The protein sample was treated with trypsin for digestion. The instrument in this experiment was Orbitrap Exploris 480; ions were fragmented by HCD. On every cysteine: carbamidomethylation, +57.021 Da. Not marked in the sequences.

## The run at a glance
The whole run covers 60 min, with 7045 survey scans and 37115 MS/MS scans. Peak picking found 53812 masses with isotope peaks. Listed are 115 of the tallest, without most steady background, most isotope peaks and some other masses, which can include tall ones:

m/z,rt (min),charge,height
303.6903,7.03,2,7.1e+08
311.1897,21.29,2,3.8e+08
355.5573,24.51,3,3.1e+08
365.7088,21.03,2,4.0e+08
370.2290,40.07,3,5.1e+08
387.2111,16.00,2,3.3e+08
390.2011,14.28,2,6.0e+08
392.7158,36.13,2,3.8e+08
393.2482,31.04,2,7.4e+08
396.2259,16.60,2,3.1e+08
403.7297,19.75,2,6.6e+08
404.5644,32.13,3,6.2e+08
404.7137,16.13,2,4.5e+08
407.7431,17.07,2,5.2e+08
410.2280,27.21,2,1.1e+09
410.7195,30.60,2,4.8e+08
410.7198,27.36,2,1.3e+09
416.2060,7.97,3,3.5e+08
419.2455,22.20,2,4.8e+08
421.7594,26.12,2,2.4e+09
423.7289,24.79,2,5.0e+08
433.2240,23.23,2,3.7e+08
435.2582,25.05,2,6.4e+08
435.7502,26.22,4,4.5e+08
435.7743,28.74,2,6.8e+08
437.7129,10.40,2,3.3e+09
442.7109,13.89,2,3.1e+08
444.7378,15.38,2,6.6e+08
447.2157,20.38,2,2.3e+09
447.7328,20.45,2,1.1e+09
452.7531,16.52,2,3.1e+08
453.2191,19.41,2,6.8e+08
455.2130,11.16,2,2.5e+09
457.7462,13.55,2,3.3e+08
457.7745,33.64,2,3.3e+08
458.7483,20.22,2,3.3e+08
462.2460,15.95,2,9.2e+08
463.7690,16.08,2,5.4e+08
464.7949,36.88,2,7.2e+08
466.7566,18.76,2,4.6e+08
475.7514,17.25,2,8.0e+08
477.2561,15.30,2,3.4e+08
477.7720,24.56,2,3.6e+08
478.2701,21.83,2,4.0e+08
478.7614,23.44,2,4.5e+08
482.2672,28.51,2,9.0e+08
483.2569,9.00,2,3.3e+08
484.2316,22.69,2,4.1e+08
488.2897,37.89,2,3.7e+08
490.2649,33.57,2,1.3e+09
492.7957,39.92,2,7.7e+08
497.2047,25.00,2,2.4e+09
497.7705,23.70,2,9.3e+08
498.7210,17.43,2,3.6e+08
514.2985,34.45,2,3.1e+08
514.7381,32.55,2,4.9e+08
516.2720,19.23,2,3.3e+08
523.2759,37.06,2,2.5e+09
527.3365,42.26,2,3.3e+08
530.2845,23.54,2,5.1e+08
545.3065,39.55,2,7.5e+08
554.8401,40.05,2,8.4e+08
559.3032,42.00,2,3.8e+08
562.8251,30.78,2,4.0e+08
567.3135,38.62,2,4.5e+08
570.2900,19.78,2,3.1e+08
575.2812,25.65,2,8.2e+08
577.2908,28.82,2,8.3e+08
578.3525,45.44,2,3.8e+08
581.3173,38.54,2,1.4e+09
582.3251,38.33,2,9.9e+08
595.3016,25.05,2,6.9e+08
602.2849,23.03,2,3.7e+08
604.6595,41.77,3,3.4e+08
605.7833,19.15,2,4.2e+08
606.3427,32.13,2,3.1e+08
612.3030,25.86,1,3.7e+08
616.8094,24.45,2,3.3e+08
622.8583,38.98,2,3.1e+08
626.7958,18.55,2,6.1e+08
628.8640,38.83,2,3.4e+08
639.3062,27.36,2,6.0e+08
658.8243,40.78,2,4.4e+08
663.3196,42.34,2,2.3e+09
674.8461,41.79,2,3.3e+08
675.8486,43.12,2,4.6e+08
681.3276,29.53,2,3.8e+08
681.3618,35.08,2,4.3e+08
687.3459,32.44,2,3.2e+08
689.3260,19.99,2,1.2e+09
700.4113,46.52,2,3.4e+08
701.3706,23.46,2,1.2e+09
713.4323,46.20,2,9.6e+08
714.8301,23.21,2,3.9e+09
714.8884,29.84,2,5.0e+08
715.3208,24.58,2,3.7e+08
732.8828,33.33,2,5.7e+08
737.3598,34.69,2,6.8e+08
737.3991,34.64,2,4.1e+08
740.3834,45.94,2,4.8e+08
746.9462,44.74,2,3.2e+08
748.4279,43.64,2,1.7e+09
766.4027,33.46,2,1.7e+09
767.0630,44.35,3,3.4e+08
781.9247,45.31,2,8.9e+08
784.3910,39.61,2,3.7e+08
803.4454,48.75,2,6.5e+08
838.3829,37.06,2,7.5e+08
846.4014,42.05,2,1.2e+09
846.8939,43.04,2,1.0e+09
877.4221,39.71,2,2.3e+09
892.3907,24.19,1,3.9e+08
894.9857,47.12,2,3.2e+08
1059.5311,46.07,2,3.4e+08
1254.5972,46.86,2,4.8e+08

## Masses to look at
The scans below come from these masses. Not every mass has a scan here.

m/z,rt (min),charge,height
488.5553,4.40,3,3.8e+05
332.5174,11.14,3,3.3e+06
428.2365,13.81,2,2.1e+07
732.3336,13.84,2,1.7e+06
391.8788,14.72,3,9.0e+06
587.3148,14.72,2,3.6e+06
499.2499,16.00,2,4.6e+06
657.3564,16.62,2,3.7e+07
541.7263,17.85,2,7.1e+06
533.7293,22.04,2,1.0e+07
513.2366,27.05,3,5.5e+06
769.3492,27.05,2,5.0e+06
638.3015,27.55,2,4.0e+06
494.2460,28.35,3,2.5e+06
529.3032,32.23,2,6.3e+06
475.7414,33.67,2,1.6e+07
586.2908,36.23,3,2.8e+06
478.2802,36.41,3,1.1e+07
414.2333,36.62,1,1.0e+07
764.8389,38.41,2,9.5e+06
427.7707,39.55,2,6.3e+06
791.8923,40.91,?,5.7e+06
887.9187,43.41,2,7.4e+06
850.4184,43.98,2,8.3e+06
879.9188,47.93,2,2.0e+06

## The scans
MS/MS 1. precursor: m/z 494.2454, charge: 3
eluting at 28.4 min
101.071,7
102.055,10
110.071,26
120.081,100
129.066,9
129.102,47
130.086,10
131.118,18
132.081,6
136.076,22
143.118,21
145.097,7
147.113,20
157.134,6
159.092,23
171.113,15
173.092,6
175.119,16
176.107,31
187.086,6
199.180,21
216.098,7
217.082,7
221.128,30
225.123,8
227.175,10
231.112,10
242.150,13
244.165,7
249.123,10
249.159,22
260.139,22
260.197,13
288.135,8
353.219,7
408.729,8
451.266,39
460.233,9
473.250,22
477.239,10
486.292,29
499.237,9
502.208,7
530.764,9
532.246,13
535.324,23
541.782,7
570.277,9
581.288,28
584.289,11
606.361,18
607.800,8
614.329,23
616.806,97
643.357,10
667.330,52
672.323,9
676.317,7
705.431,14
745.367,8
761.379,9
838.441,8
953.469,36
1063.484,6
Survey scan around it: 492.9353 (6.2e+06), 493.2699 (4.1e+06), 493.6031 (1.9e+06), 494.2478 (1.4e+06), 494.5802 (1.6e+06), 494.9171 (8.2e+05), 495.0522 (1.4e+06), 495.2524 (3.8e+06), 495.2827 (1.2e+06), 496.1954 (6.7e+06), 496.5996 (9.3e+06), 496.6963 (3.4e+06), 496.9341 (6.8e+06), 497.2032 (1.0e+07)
Peaks accounted for: 175.12 y1, 460.23 y4, 408.73 y7++, 473.25 y8++, 530.76 y9++, 581.29 y10++, 616.81 y11++, 667.33 y12++, 249.12 b2, 607.80 y11-H2O++, 231.11 b2-H2O, 221.13 a2, 102.06 imm. E, 120.08 imm. F
Peptide matches:
1. FTATDESLRPMGR [0.99]

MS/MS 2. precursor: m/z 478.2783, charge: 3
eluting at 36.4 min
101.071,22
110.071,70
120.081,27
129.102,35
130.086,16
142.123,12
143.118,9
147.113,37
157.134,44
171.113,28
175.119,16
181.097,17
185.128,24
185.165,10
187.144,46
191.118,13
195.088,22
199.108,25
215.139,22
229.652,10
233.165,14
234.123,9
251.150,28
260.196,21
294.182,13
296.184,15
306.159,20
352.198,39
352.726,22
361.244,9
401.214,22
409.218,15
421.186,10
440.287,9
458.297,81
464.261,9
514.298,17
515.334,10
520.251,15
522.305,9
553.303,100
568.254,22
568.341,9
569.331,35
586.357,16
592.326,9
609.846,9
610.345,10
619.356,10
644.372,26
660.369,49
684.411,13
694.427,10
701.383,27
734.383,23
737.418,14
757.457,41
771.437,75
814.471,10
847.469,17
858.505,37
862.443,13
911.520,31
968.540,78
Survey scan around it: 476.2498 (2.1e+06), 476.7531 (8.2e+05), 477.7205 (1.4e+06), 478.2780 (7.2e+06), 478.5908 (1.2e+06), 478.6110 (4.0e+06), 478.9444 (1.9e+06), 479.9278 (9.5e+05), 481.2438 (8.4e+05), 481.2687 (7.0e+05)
Peaks accounted for: 147.11 y1, 260.20 y2, 361.24 y3, 458.30 y4, 229.65 y4++, 586.36 y5, 701.38 y6, 814.47 y7, 911.52 y8, 968.54 y9, 553.30 y10++, 609.85 y11++, 660.37 y12++, 215.14 b2, 522.31 b5, 619.36 b6, 847.47 b8, 129.10 y1-H2O, 130.09 y1-NH3, 440.29 y4-H2O, 568.34 y5-H2O, 569.33 y5-NH3, 187.14 a2, 171.11 internal-PT-CO, 181.10 internal-PT-H2O, 195.09 internal-HG, 199.11 internal-PT, 251.15 internal-LH, 352.20 internal-TLH, 409.22 internal-TLHG, 101.07 imm. Q, 110.07 imm. H, 610.35 y11++ 13C
Peptide matches:
1. ITLHGPLDQPTLK [0.99]

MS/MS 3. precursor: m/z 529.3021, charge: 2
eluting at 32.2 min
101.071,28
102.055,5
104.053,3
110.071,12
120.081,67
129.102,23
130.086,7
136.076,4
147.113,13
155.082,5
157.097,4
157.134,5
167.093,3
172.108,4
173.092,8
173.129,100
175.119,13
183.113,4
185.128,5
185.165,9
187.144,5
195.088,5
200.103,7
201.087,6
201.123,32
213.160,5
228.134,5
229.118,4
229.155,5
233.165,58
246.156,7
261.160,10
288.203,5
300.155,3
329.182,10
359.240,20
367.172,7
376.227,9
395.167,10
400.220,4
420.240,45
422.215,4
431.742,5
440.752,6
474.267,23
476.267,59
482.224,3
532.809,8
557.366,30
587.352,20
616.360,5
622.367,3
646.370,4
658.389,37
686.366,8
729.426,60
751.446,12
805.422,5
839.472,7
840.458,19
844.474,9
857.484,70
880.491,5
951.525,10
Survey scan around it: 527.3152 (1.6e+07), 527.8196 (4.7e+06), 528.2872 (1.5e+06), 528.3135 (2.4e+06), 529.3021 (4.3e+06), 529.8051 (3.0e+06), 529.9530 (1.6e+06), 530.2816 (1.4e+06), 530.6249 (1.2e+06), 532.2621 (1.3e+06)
Peaks accounted for: 175.12 y1, 246.16 y2, 359.24 y3, 474.27 y4, 587.35 y5, 658.39 y6, 729.43 y7, 857.48 y8, 201.12 b2, 329.18 b3, 400.22 b4, 839.47 y8-H2O, 840.46 y8-NH3, 420.24 y8-H2O++, 183.11 b2-H2O, 173.13 a2, 157.13 internal-AL-CO, 172.11 internal-QA-CO, 185.13 internal-AL, 200.10 internal-QA, 228.13 internal-VQ, 229.12 internal-LD, 300.16 internal-ALD, 101.07 imm. Q
Peptide matches:
1. TVQAALDIAR [0.99]

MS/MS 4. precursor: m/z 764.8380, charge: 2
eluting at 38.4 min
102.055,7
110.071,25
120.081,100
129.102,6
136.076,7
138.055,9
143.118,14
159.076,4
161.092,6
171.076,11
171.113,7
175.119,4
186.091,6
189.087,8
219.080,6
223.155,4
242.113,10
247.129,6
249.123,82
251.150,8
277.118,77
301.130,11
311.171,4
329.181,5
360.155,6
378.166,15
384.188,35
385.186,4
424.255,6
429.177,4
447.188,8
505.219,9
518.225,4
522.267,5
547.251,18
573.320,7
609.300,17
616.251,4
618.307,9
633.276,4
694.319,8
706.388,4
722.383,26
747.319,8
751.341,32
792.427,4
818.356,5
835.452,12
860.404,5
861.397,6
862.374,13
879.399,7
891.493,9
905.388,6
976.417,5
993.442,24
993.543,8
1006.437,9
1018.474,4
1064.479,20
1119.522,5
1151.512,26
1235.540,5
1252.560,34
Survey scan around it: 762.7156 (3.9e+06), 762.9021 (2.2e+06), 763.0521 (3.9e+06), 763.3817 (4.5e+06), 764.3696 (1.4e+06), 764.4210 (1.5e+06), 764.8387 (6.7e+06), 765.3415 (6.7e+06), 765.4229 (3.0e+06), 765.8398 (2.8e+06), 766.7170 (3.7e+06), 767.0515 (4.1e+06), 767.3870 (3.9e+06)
Peaks accounted for: 247.13 y2, 384.19 y3, 547.25 y4, 694.32 y5, 751.34 y6, 879.40 y7, 993.44 y8, 1064.48 y9, 1151.51 y10, 1252.56 y11, 277.12 b2, 378.17 b3, 861.40 y7-H2O, 862.37 y7-NH3, 976.42 y8-NH3, 1235.54 y11-NH3, 360.16 b3-H2O, 447.19 b4-H2O, 518.23 b5-H2O, 249.12 a2, 159.08 internal-SA, 161.09 internal-TS-CO, 171.08 internal-TS-H2O, 189.09 internal-TS, 223.16 internal-HI-CO, 251.15 internal-HI, 301.13 internal-YH, 505.22 internal-GFYH, 102.06 imm. E, 110.07 imm. H, 120.08 imm. F, 136.08 imm. Y
Peptide matches:
1. FETSANQGFYHID [0.99]

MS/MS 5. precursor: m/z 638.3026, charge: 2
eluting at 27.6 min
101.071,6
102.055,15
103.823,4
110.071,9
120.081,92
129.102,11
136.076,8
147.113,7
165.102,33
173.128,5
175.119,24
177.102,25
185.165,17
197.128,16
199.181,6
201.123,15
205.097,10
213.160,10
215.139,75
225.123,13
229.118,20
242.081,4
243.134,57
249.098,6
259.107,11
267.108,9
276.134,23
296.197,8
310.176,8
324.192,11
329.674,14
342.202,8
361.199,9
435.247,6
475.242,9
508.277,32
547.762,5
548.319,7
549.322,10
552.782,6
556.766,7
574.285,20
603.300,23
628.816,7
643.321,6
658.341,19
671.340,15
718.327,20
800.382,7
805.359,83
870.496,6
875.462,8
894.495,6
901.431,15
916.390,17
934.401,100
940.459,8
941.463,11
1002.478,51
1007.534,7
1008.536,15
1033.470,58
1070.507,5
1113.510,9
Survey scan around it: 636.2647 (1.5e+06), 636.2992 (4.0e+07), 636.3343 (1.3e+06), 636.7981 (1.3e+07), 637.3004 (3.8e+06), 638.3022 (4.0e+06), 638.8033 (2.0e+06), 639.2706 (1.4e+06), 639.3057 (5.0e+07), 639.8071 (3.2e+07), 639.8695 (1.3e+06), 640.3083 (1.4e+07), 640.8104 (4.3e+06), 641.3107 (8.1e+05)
Peaks accounted for: 175.12 y1, 361.20 y2, 475.24 y3, 603.30 y4, 718.33 y5, 805.36 y6, 934.40 y7, 1033.47 y8, 243.13 b2, 342.20 b3, 916.39 y7-H2O, 225.12 b2-H2O, 324.19 b3-H2O, 102.06 a1, 215.14 a2, 185.17 internal-LV-CO, 201.12 internal-VE-CO, 213.16 internal-LV, 229.12 internal-VE, 101.07 imm. Q
Peptide matches:
1. ELVESDQNWR [0.99]

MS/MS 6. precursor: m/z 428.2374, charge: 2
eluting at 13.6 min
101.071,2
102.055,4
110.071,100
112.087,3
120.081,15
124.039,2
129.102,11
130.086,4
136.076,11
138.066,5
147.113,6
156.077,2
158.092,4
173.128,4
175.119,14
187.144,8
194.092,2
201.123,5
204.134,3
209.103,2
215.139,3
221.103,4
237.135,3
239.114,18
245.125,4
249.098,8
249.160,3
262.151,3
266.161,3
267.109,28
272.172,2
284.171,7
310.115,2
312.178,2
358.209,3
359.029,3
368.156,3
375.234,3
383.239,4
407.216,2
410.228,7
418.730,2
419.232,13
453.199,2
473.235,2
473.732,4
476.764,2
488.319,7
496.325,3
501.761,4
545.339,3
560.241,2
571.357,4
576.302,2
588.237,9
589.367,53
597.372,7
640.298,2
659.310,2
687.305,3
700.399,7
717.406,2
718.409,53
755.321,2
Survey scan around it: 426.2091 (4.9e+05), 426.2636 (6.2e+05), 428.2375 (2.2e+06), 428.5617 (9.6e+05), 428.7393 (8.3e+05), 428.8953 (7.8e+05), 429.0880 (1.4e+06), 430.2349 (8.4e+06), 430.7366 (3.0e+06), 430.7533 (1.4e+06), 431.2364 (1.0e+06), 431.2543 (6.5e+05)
Peaks accounted for: 175.12 y1, 262.15 y2, 375.23 y3, 488.32 y4, 589.37 y5, 718.41 y6, 267.11 b2, 368.16 b3, 158.09 y1-NH3, 245.13 y2-NH3, 358.21 y3-NH3, 571.36 y5-H2O, 700.40 y6-H2O, 249.10 b2-H2O, 239.11 a2, 419.23 precursor-H2O++, 173.13 internal-LS-CO, 187.14 internal-TL-CO, 201.12 internal-LS, 215.14 internal-TL, 102.06 imm. E, 110.07 imm. H, 112.09 imm. R-NH3
Peptide matches:
1. HETLLSR [0.99]

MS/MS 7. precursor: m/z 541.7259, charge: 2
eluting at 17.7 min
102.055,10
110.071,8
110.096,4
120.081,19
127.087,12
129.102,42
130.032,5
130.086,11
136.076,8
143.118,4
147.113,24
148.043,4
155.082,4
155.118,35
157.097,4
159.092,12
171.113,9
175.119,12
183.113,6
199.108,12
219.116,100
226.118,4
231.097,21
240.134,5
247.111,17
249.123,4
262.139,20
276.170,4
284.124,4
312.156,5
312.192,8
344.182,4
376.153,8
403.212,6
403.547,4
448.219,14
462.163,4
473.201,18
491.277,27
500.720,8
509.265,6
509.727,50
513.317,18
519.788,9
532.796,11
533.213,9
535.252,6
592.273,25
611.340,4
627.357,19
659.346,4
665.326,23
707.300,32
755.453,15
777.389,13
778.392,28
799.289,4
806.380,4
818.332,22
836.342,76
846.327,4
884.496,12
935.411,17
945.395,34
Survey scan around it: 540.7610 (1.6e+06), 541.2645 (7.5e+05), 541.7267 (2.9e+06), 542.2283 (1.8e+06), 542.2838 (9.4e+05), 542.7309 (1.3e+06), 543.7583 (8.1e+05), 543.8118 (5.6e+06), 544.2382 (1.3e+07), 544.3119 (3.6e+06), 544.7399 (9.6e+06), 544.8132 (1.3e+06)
Peaks accounted for: 147.11 y1, 262.14 y2, 448.22 y3, 535.25 y4, 592.27 y5, 707.30 y6, 836.34 y7, 935.41 y8, 247.11 b2, 376.15 b3, 129.10 y1-H2O, 130.09 y1-NH3, 818.33 y7-H2O, 183.11 b2-CH4SO, 312.16 b3-CH4SO, 219.12 a2, 509.73 precursor-CH4SO++, 533.21 precursor-NH3++, 102.06 imm. E, 159.09 imm. W
Peptide matches:
1. M[Oxidation]VEDGSWDK [0.99]

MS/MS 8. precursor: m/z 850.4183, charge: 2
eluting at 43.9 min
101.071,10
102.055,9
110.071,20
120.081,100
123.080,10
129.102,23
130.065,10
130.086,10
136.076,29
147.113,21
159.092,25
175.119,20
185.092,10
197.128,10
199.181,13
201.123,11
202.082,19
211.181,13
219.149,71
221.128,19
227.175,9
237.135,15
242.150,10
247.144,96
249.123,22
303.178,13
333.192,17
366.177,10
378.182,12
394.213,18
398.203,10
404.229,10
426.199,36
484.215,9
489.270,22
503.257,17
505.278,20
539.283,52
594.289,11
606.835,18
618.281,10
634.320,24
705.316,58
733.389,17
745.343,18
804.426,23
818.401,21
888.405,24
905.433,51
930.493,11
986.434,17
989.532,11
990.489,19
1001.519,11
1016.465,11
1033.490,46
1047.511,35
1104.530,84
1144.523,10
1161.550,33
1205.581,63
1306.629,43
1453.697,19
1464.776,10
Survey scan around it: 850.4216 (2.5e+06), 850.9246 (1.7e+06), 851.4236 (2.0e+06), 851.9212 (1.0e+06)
Peaks accounted for: 147.11 y1, 333.19 y2, 404.23 y3, 505.28 y4, 634.32 y5, 733.39 y6, 804.43 y7, 990.49 y9, 1047.51 y10, 1104.53 y11, 1205.58 y12, 1306.63 y13, 1453.70 y14, 247.14 b2, 394.21 b3, 129.10 y1-H2O, 130.09 y1-NH3, 594.29 y12-H2O++, 219.15 a2, 221.13 internal-FT-CO, 249.12 internal-FT, 102.06 imm. E, 120.08 imm. F, 159.09 imm. W
Peptide matches:
1. VFFTTGGGEAVETAWK [0.99]

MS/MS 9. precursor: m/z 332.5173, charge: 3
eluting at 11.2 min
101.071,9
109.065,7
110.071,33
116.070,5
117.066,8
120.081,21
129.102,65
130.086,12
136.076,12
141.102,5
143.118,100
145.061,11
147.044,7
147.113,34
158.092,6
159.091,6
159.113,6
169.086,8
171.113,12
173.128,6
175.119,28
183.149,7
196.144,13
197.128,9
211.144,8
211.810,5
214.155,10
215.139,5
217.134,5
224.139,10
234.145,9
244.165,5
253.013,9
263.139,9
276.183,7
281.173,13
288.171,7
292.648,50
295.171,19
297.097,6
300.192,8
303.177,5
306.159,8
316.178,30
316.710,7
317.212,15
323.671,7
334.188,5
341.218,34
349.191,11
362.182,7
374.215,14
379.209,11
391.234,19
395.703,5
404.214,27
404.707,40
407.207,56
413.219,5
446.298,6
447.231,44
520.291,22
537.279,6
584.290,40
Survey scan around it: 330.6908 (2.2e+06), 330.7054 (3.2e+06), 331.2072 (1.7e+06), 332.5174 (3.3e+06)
Peaks accounted for: 175.12 y1, 447.23 y4, 584.29 y5, 292.65 y5++, 349.19 y6++, 413.22 y7++, 171.11 b2, 158.09 y1-NH3, 404.21 y7-H2O++, 404.71 y7-NH3++, 143.12 a2, 379.21 internal-QLH, 101.07 imm. Q, 110.07 imm. H
Peptide matches:
1. GIQLHGNTR [0.99]

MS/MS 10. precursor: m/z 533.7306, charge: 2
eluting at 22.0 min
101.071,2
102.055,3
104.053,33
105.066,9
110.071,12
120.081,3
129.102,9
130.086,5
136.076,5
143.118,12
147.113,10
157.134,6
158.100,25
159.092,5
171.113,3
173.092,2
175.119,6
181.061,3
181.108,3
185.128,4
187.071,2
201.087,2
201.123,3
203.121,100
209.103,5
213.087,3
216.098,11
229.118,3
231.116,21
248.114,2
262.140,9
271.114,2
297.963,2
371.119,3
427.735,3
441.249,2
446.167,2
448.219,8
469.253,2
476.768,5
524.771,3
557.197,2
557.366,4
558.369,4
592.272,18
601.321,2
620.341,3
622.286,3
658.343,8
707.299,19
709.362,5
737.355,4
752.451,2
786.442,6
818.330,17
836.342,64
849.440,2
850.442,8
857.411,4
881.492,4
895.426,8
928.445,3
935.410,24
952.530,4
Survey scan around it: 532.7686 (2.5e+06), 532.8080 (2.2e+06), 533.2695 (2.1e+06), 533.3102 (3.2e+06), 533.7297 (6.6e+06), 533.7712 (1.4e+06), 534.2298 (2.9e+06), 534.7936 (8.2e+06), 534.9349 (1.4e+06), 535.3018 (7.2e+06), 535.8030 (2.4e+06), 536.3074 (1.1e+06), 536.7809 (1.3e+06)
Against scan 7, this peptide measures about 15.99 Da lighter. The peaks in common include scan 7's y1, y2, y3, y5, y6, y7 and y8. Shifted by that mass: that scan's b2 to 231.12.
Peaks accounted for: 147.11 y1, 262.14 y2, 448.22 y3, 592.27 y5, 707.30 y6, 836.34 y7, 935.41 y8, 231.12 b2, 129.10 y1-H2O, 130.09 y1-NH3, 818.33 y7-H2O, 203.12 a2, 201.12 internal-VE-CO, 229.12 internal-VE, 446.17 internal-DGSW, 102.06 imm. E, 104.05 imm. M, 159.09 imm. W
Peptide matches:
1. MVEDGSWDK [0.99]

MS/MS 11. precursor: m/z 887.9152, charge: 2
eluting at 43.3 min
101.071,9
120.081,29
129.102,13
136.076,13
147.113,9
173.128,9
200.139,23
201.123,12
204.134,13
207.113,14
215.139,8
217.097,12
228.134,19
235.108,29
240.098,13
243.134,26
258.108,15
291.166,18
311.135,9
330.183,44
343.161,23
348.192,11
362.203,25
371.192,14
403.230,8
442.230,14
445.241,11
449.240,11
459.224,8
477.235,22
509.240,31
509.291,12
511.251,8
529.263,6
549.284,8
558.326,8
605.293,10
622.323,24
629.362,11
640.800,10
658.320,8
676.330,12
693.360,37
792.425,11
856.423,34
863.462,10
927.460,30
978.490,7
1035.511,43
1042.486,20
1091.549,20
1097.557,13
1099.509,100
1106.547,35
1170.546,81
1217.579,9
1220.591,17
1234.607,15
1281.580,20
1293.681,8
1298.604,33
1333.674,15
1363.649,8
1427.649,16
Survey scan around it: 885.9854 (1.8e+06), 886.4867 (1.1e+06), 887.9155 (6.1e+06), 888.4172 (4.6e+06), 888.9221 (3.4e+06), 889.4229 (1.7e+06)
Peaks accounted for: 147.11 y1, 204.13 y2, 291.17 y3, 362.20 y4, 509.24 y5, 622.32 y6, 693.36 y7, 856.42 y8, 927.46 y9, 1042.49 y10, 1099.51 y11, 1170.55 y12, 1298.60 y13, 1427.65 y14, 235.11 b2, 348.19 b3, 477.24 b4, 605.29 b5, 676.33 b6, 129.10 y1-H2O, 445.24 y5-CH4SO, 558.33 y6-CH4SO, 629.36 y7-CH4SO, 792.43 y8-CH4SO, 863.46 y9-CH4SO, 978.49 y10-CH4SO, 1035.51 y11-CH4SO, 1106.55 y12-CH4SO, 1234.61 y13-CH4SO, 1281.58 y13-NH3, 640.80 y13-H2O++, 1363.65 y14-CH4SO, 217.10 b2-H2O, 330.18 b3-H2O, 459.22 b4-H2O, 658.32 b6-H2O, 207.11 a2, 449.24 a4, 173.13 internal-SL-CO, 201.12 internal-SL, 215.14 internal-LE-CO, 240.10 internal-EQ-H2O, 243.13 internal-LE, 258.11 internal-EQ, 371.19 internal-LEQ, 442.23 internal-LEQA, 101.07 imm. Q, 120.08 imm. F, 136.08 imm. Y
Peptide matches:
1. FSLEQAGDAYALM[Oxidation]ASGK [0.99]

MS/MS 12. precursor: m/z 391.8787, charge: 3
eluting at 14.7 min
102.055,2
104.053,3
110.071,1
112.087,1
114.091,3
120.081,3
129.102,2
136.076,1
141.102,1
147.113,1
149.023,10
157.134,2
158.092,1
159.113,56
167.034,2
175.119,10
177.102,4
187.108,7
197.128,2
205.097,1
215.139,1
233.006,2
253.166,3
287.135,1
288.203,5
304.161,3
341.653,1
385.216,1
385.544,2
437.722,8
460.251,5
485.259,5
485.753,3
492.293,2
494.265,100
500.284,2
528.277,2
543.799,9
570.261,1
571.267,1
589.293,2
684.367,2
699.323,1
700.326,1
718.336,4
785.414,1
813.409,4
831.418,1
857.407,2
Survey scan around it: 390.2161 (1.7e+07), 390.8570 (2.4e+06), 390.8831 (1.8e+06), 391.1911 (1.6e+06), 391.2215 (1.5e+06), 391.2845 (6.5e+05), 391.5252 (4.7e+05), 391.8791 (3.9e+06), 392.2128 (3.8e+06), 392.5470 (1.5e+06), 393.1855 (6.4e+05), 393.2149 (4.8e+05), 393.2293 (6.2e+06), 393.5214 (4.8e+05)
Peaks accounted for: 175.12 y1, 304.16 y2, 460.25 y4, 589.29 y5, 718.34 y6, 437.72 y7++, 494.27 y8++, 543.80 y9++, 187.11 b2, 158.09 y1-NH3, 287.14 y2-NH3, 385.22 y3-H2O, 700.33 y6-H2O, 857.41 y7-NH3, 485.26 y8-H2O++, 485.75 y8-NH3++, 159.11 a2, 528.28 internal-IREE, 102.06 imm. E, 112.09 imm. R-NH3
Peptide matches:
1. SVIREEGVER [0.99]

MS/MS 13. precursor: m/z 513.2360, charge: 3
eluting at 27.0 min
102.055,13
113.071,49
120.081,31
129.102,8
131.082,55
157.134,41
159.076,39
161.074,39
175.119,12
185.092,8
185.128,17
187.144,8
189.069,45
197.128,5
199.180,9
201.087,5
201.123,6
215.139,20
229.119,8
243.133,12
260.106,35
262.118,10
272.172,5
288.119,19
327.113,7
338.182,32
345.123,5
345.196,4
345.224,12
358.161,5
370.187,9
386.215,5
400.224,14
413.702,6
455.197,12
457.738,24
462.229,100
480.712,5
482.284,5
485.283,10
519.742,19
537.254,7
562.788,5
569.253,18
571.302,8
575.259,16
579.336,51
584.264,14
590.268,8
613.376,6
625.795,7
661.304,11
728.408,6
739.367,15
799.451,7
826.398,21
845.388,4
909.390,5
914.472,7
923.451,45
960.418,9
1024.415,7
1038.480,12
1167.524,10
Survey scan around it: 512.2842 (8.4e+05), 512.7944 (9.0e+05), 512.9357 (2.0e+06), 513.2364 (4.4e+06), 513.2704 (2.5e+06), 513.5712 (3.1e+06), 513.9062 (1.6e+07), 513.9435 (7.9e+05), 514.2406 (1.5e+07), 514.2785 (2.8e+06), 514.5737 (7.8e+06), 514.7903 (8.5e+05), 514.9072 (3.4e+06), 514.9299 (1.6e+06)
Peaks accounted for: 175.12 y1, 338.18 y2, 590.27 y4, 661.30 y5, 909.39 y7, 455.20 y7++, 1024.42 y8, 569.25 y9++, 625.80 y10++, 159.08 b2, 288.12 b3, 845.39 y7-CH4SO, 960.42 y8-CH4SO, 537.25 y9-CH4SO++, 131.08 a2, 102.06 imm. E
Peptide matches:
1. SAELLDTM[Oxidation]AHDYR [0.99]

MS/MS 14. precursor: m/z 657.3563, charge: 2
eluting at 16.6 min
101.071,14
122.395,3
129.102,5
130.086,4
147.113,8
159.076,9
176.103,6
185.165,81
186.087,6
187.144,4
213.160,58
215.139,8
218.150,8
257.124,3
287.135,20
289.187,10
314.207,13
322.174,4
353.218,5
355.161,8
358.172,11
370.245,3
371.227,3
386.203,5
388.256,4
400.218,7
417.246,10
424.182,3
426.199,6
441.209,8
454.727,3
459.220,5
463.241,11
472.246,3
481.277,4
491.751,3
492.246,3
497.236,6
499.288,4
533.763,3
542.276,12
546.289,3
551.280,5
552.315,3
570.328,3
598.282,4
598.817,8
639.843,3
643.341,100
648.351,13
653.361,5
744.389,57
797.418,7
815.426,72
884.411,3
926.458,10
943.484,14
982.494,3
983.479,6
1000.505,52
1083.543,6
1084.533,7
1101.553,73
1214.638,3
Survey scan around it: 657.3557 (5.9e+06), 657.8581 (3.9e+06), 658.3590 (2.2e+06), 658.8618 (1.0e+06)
Peaks accounted for: 147.11 y1, 218.15 y2, 289.19 y3, 417.25 y4, 546.29 y5, 643.34 y6, 322.17 y6++, 744.39 y7, 815.43 y8, 943.48 y9, 472.25 y9++, 1000.51 y10, 1101.55 y11, 551.28 y11++, 1214.64 y12, 213.16 b2, 314.21 b3, 371.23 b4, 499.29 b5, 570.33 b6, 129.10 y1-H2O, 130.09 y1-NH3, 400.22 y4-NH3, 797.42 y8-H2O, 926.46 y9-NH3, 463.24 y9-H2O++, 982.49 y10-H2O, 983.48 y10-NH3, 491.75 y10-H2O++, 492.25 y10-NH3++, 1083.54 y11-H2O, 1084.53 y11-NH3, 542.28 y11-H2O++, 598.82 y12-H2O++, 353.22 b4-H2O, 481.28 b5-H2O, 552.32 b6-H2O, 653.36 b7-H2O, 185.17 a2, 648.35 precursor-H2O++, 159.08 internal-TG, 186.09 internal-GQ, 187.14 internal-LT-CO, 215.14 internal-LT, 257.12 internal-GQA, 287.14 internal-TGQ, 355.16 internal-PEQ, 358.17 internal-TGQA, 426.20 internal-PEQA, 497.24 internal-PEQAA, 101.07 imm. Q
Peptide matches:
1. VLTGQATPEQAAK [0.99]

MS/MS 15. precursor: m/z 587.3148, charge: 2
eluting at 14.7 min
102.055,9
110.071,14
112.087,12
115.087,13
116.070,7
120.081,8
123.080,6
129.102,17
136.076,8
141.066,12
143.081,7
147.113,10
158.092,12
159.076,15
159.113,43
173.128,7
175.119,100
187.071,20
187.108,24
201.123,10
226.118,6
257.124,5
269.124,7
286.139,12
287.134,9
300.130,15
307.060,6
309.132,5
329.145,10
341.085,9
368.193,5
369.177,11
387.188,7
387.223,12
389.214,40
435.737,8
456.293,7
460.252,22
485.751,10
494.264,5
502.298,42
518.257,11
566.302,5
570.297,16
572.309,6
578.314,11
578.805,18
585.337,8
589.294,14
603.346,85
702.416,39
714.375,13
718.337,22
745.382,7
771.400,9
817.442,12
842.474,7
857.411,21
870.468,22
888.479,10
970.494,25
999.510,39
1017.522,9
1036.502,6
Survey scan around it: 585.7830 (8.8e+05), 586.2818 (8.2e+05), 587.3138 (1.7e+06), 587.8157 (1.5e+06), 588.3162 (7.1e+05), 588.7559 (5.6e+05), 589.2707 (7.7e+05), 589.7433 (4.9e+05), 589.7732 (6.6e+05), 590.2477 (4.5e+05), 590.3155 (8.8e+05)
Same neutral mass as scan 12, in a different charge state and at about the same time. The peaks in common include scan 12's b2, y1, y4, y5, y6 and y8++.
Peaks accounted for: 175.12 y1, 460.25 y4, 589.29 y5, 718.34 y6, 494.26 y8++, 187.11 b2, 456.29 b4, 585.34 b5, 714.38 b6, 771.40 b7, 870.47 b8, 435.74 b8++, 999.51 b9, 158.09 y1-NH3, 287.13 y2-NH3, 857.41 y7-NH3, 970.49 y8-NH3, 485.75 y8-NH3++, 159.11 a2, 842.47 a8, 578.31 precursor-H2O++, 578.81 precursor-NH3++, 159.08 internal-EG-CO, 187.07 internal-EG, 286.14 internal-EGV, 102.06 imm. E, 112.09 imm. R-NH3
Peptide matches:
1. SVIREEGVER [0.99]

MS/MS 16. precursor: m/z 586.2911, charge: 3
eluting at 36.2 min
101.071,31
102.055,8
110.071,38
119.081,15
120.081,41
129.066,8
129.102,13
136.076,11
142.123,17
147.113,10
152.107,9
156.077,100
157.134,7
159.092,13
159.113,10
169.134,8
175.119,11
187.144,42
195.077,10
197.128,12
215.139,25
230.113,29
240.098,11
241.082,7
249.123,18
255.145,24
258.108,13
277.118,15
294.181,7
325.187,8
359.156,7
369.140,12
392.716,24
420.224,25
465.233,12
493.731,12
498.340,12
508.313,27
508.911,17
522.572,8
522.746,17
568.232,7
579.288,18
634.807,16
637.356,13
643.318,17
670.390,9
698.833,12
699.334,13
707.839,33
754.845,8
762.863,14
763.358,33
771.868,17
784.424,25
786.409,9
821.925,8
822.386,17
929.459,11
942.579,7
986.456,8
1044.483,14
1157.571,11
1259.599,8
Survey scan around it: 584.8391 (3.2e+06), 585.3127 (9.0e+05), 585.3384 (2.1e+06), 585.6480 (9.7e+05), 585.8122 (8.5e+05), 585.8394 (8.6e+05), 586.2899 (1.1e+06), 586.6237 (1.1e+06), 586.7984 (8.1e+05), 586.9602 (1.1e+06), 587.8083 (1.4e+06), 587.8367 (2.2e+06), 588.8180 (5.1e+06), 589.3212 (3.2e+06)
Peaks accounted for: 156.08 y1, 255.15 y2, 929.46 y7, 465.23 y7++, 1044.48 y8, 522.75 y8++, 1157.57 y9, 579.29 y9++, 643.32 y10++, 707.84 y11++, 771.87 y12++, 822.39 y13++, 215.14 b2, 634.81 y10-NH3++, 698.83 y11-H2O++, 762.86 y12-H2O++, 763.36 y12-NH3++, 197.13 b2-H2O, 325.19 b3-H2O, 187.14 a2, 230.11 internal-TQ, 240.10 internal-QE-H2O, 258.11 internal-QE, 359.16 internal-TQE, 101.07 imm. Q, 102.06 imm. E, 110.07 imm. H, 120.08 imm. F, 699.33 y11-H2O++ 13C
Peptide matches:
1. LTQEQLDNFRQEVH [0.99]

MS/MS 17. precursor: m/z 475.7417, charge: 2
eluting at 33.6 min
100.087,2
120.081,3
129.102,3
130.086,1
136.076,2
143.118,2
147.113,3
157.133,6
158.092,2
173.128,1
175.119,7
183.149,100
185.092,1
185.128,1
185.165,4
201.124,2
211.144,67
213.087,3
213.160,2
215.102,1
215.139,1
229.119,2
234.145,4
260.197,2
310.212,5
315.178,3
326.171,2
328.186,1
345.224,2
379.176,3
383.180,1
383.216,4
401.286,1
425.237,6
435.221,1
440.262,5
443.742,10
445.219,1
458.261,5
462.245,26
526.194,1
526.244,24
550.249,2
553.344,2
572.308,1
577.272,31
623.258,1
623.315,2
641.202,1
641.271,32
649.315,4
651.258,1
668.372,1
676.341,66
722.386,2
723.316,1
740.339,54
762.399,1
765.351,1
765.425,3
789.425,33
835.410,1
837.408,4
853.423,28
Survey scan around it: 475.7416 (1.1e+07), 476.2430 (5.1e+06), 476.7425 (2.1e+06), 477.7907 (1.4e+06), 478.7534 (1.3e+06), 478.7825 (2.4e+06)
Peaks accounted for: 175.12 y1, 379.18 y3, 526.24 y4, 641.27 y5, 740.34 y6, 853.42 y7, 211.14 b2, 310.21 b3, 425.24 b4, 572.31 b5, 158.09 y1-NH3, 315.18 y3-CH4SO, 462.25 y4-CH4SO, 577.27 y5-CH4SO, 623.26 y5-H2O, 676.34 y6-CH4SO, 723.32 y6-NH3, 789.43 y7-CH4SO, 835.41 y7-H2O, 183.15 a2, 443.74 precursor-CH4SO++, 185.17 internal-LV-CO, 213.16 internal-LV, 215.10 internal-VD, 328.19 internal-LVD, 120.08 imm. F
Peptide matches:
1. PLVDFGM[Oxidation]R [0.99]

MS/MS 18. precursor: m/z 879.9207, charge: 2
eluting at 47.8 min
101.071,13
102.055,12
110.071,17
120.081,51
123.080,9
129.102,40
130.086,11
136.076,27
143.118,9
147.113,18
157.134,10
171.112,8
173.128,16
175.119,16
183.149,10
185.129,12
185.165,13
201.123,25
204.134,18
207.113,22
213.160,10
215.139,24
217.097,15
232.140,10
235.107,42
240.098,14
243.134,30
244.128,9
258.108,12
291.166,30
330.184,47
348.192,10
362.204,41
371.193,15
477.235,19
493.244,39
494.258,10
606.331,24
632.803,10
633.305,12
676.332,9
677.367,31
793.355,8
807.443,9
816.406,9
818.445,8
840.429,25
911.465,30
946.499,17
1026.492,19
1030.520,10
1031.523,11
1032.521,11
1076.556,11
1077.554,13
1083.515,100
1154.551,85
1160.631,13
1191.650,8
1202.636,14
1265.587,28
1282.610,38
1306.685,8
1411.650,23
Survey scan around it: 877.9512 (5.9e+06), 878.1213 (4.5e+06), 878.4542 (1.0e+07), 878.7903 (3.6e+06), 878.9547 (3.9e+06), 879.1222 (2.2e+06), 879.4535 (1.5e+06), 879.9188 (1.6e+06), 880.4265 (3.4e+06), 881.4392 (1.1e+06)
Against scan 11, the neutral mass is about 15.99 Da lighter. Shared peaks include scan 11's b2, b3, b4, b6, y1, y2, y3 and y4. Shifted by that mass: that scan's y5 to 493.24, y6 to 606.33, y7 to 677.37, y8 to 840.43, y9 to 911.47.
Peaks accounted for: 147.11 y1, 204.13 y2, 291.17 y3, 362.20 y4, 493.24 y5, 606.33 y6, 677.37 y7, 840.43 y8, 911.47 y9, 1026.49 y10, 1083.52 y11, 1154.55 y12, 1282.61 y13, 1411.65 y14, 235.11 b2, 348.19 b3, 477.24 b4, 676.33 b6, 129.10 y1-H2O, 130.09 y1-NH3, 1265.59 y13-NH3, 632.80 y13-H2O++, 217.10 b2-H2O, 330.18 b3-H2O, 207.11 a2, 157.13 internal-AL-CO, 173.13 internal-SL-CO, 185.13 internal-AL, 201.12 internal-SL, 215.14 internal-LE-CO, 240.10 internal-EQ-H2O, 243.13 internal-LE, 258.11 internal-EQ, 371.19 internal-LEQ, 101.07 imm. Q, 102.06 imm. E, 120.08 imm. F, 136.08 imm. Y, 633.31 y13-H2O++ 13C
Peptide matches:
1. FSLEQAGDAYALMASGK [0.99]

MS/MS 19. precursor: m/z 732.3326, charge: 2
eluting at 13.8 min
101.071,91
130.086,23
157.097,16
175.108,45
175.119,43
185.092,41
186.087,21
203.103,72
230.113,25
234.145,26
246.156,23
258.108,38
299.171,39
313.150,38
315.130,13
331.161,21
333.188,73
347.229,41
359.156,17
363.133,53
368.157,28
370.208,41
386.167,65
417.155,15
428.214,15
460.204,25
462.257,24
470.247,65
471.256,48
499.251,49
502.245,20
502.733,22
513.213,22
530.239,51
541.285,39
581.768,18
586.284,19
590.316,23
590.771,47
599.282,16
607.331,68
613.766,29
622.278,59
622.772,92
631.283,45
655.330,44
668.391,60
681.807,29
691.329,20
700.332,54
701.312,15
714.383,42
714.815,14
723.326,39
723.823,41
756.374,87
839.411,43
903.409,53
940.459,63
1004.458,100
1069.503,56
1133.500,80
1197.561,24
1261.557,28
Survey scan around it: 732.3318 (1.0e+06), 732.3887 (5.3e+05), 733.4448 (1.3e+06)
Peaks accounted for: 175.12 y1, 246.16 y2, 333.19 y3, 470.25 y4, 541.29 y5, 655.33 y6, 756.37 y7, 903.41 y8, 1004.46 y9, 502.73 y9++, 1133.50 y10, 1261.56 y11, 631.28 y11++, 681.81 y12++, 203.10 b2, 331.16 b3, 460.20 b4, 839.41 y8-CH4SO, 940.46 y9-CH4SO, 1069.50 y10-CH4SO, 1197.56 y11-CH4SO, 599.28 y11-CH4SO++, 622.28 y11-H2O++, 622.77 y11-NH3++, 185.09 b2-H2O, 313.15 b3-H2O, 175.11 a2, 700.33 precursor-CH4SO++, 723.33 precursor-H2O++, 723.82 precursor-NH3++, 186.09 internal-NA, 230.11 internal-TQ, 258.11 internal-QE, 359.16 internal-TQE, 363.13 internal-M[Oxidation]TN, 101.07 imm. Q
Peptide matches:
1. TTQETM[Oxidation]TNAHSAR [0.99]

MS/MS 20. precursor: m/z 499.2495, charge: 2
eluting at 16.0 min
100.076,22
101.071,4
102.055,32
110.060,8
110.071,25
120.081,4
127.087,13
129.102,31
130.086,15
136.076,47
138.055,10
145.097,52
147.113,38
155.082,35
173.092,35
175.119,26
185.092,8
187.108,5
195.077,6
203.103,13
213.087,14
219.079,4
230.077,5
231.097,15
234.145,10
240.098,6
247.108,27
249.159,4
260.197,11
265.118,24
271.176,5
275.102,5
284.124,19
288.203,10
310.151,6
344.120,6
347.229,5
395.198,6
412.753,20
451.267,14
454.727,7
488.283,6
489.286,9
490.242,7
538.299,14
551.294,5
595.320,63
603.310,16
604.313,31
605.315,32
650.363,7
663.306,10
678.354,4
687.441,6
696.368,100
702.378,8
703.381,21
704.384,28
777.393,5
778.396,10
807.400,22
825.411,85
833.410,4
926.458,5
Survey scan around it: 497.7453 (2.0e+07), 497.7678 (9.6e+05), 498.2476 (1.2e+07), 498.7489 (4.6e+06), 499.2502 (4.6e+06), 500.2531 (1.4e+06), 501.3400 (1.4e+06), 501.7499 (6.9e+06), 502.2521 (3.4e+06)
Peaks accounted for: 175.12 y1, 288.20 y2, 451.27 y3, 538.30 y4, 595.32 y5, 696.37 y6, 825.41 y7, 926.46 y8, 173.09 b2, 271.18 y2-NH3, 678.35 y6-H2O, 807.40 y7-H2O, 454.73 y8-H2O++, 155.08 b2-H2O, 284.12 b3-H2O, 145.10 a2, 490.24 precursor-H2O++, 203.10 internal-TE-CO, 213.09 internal-TE-H2O, 231.10 internal-TE, 102.06 imm. E, 136.08 imm. Y
Peptide matches:
1. ATETGSYIR [0.99]

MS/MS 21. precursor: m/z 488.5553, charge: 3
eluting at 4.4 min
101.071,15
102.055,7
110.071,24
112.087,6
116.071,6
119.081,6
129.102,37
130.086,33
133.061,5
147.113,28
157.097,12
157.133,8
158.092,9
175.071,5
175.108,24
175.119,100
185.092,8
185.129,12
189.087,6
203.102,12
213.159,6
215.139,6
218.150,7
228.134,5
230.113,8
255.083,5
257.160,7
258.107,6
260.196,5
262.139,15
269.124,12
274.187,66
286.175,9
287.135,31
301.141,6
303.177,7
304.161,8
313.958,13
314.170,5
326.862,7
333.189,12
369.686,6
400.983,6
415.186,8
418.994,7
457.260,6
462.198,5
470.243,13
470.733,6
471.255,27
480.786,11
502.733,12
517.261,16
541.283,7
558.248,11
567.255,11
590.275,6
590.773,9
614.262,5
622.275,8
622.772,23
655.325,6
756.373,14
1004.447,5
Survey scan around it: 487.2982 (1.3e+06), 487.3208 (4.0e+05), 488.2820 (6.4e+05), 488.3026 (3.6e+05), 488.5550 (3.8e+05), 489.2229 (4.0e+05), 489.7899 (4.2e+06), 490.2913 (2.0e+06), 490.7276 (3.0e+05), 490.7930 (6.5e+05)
The same neutral mass as scan 19, at another charge, but 9 min earlier. Shared peaks include that scan's y1, y3, y4, y5, y6, y7, y9 and y9++.
Peaks accounted for: 175.12 y1, 333.19 y3, 470.24 y4, 541.28 y5, 655.33 y6, 756.37 y7, 1004.45 y9, 502.73 y9++, 567.26 y10++, 203.10 b2, 158.09 y1-NH3, 262.14 y5-H2O++, 369.69 y7-H2O++, 470.73 y9-CH4SO++, 558.25 y10-H2O++, 622.28 y11-H2O++, 622.77 y11-NH3++, 185.09 b2-H2O, 175.11 a2, 269.12 internal-TNA-H2O, 287.14 internal-TNA, 101.07 imm. Q, 102.06 imm. E, 110.07 imm. H, 112.09 imm. R-NH3
Peptide matches:
1. TTQETM[Oxidation]TNAHSAR [0.99]

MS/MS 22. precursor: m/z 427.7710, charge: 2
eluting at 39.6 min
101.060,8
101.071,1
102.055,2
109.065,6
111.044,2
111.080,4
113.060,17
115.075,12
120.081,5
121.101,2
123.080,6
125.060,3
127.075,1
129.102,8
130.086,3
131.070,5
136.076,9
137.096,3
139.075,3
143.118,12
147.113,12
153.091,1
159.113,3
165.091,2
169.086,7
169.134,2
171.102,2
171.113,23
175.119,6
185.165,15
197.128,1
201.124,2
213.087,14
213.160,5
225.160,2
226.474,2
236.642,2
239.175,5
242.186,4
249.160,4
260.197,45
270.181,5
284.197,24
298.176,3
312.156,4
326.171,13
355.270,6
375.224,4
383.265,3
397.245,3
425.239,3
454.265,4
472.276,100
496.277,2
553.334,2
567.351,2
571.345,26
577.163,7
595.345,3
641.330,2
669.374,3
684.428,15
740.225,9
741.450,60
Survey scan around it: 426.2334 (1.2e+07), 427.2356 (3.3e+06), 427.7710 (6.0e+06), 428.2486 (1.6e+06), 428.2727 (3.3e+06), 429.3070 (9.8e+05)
Peaks accounted for: 147.11 y1, 260.20 y2, 375.22 y3, 472.28 y4, 236.64 y4++, 571.35 y5, 684.43 y6, 741.45 y7, 171.11 b2, 284.20 b3, 383.27 b4, 595.35 b6, 129.10 y1-H2O, 130.09 y1-NH3, 242.19 y2-H2O, 454.27 y4-H2O, 553.33 y5-H2O, 143.12 a2, 355.27 a4, 567.35 a6, 169.13 internal-VP-CO, 185.17 internal-LV-CO, 197.13 internal-VP, 213.09 internal-PD, 213.16 internal-LV, 270.18 internal-GLV, 312.16 internal-VPD, 326.17 internal-PDI, 425.24 internal-LVPD
Peptide matches:
1. LGLVPDIK [0.99]

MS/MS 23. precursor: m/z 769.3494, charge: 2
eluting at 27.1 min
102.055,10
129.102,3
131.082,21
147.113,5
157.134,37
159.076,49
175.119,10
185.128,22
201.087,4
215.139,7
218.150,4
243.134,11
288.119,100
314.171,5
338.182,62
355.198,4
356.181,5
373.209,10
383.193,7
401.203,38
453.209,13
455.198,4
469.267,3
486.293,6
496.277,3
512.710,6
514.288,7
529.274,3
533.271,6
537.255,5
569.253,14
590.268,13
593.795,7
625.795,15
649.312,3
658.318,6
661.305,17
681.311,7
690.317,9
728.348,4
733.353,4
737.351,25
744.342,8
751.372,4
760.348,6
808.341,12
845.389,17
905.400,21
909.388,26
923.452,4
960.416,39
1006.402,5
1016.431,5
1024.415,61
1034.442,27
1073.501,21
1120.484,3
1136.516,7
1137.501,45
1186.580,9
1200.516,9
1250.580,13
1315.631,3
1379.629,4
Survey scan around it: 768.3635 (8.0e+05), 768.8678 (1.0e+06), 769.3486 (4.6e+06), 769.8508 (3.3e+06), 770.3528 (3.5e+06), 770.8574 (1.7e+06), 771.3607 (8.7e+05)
The same neutral mass as scan 13, in a different charge state and at about the same time. Shared peaks include scan 13's y2, y4, y5, y7, y7++, y8, y9++ and y10++.
Peaks accounted for: 175.12 y1, 338.18 y2, 453.21 y3, 590.27 y4, 661.31 y5, 808.34 y6, 909.39 y7, 455.20 y7++, 1024.42 y8, 512.71 y8++, 1137.50 y9, 569.25 y9++, 1250.58 y10, 625.80 y10++, 1379.63 y11, 690.32 y11++, 159.08 b2, 288.12 b3, 401.20 b4, 514.29 b5, 1200.52 b11, 744.34 y6-CH4SO, 845.39 y7-CH4SO, 960.42 y8-CH4SO, 1006.40 y8-H2O, 1073.50 y9-CH4SO, 537.26 y9-CH4SO++, 1186.58 y10-CH4SO, 593.80 y10-CH4SO++, 1315.63 y11-CH4SO, 658.32 y11-CH4SO++, 681.31 y11-H2O++, 383.19 b4-H2O, 496.28 b5-H2O, 1136.52 b11-CH4SO, 131.08 a2, 373.21 a4, 486.29 a5, 737.35 precursor-CH4SO++, 760.35 precursor-H2O++, 201.09 internal-AE, 215.14 internal-EL-CO, 243.13 internal-EL, 314.17 internal-AEL, 102.06 imm. E
Peptide matches:
1. SAELLDTM[Oxidation]AHDYR [0.99]

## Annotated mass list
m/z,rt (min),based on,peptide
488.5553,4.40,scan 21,TTQETM[Oxidation]TNAHSAR
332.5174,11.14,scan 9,GIQLHGNTR
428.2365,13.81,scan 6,HETLLSR
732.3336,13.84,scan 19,TTQETM[Oxidation]TNAHSAR
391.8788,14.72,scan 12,SVIREEGVER
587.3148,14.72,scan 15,SVIREEGVER
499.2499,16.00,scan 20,ATETGSYIR
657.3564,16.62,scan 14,VLTGQATPEQAAK
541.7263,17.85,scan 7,M[Oxidation]VEDGSWDK
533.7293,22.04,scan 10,MVEDGSWDK
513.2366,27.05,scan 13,SAELLDTM[Oxidation]AHDYR
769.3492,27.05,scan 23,SAELLDTM[Oxidation]AHDYR
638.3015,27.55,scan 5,ELVESDQNWR
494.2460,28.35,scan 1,FTATDESLRPMGR
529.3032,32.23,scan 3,TVQAALDIAR
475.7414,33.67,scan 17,PLVDFGM[Oxidation]R
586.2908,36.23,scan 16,LTQEQLDNFRQEVH
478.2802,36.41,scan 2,ITLHGPLDQPTLK
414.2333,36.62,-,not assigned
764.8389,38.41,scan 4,FETSANQGFYHID
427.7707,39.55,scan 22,LGLVPDIK
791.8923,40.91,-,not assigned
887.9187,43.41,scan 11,FSLEQAGDAYALM[Oxidation]ASGK
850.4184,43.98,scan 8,VFFTTGGGEAVETAWK
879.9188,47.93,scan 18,FSLEQAGDAYALMASGK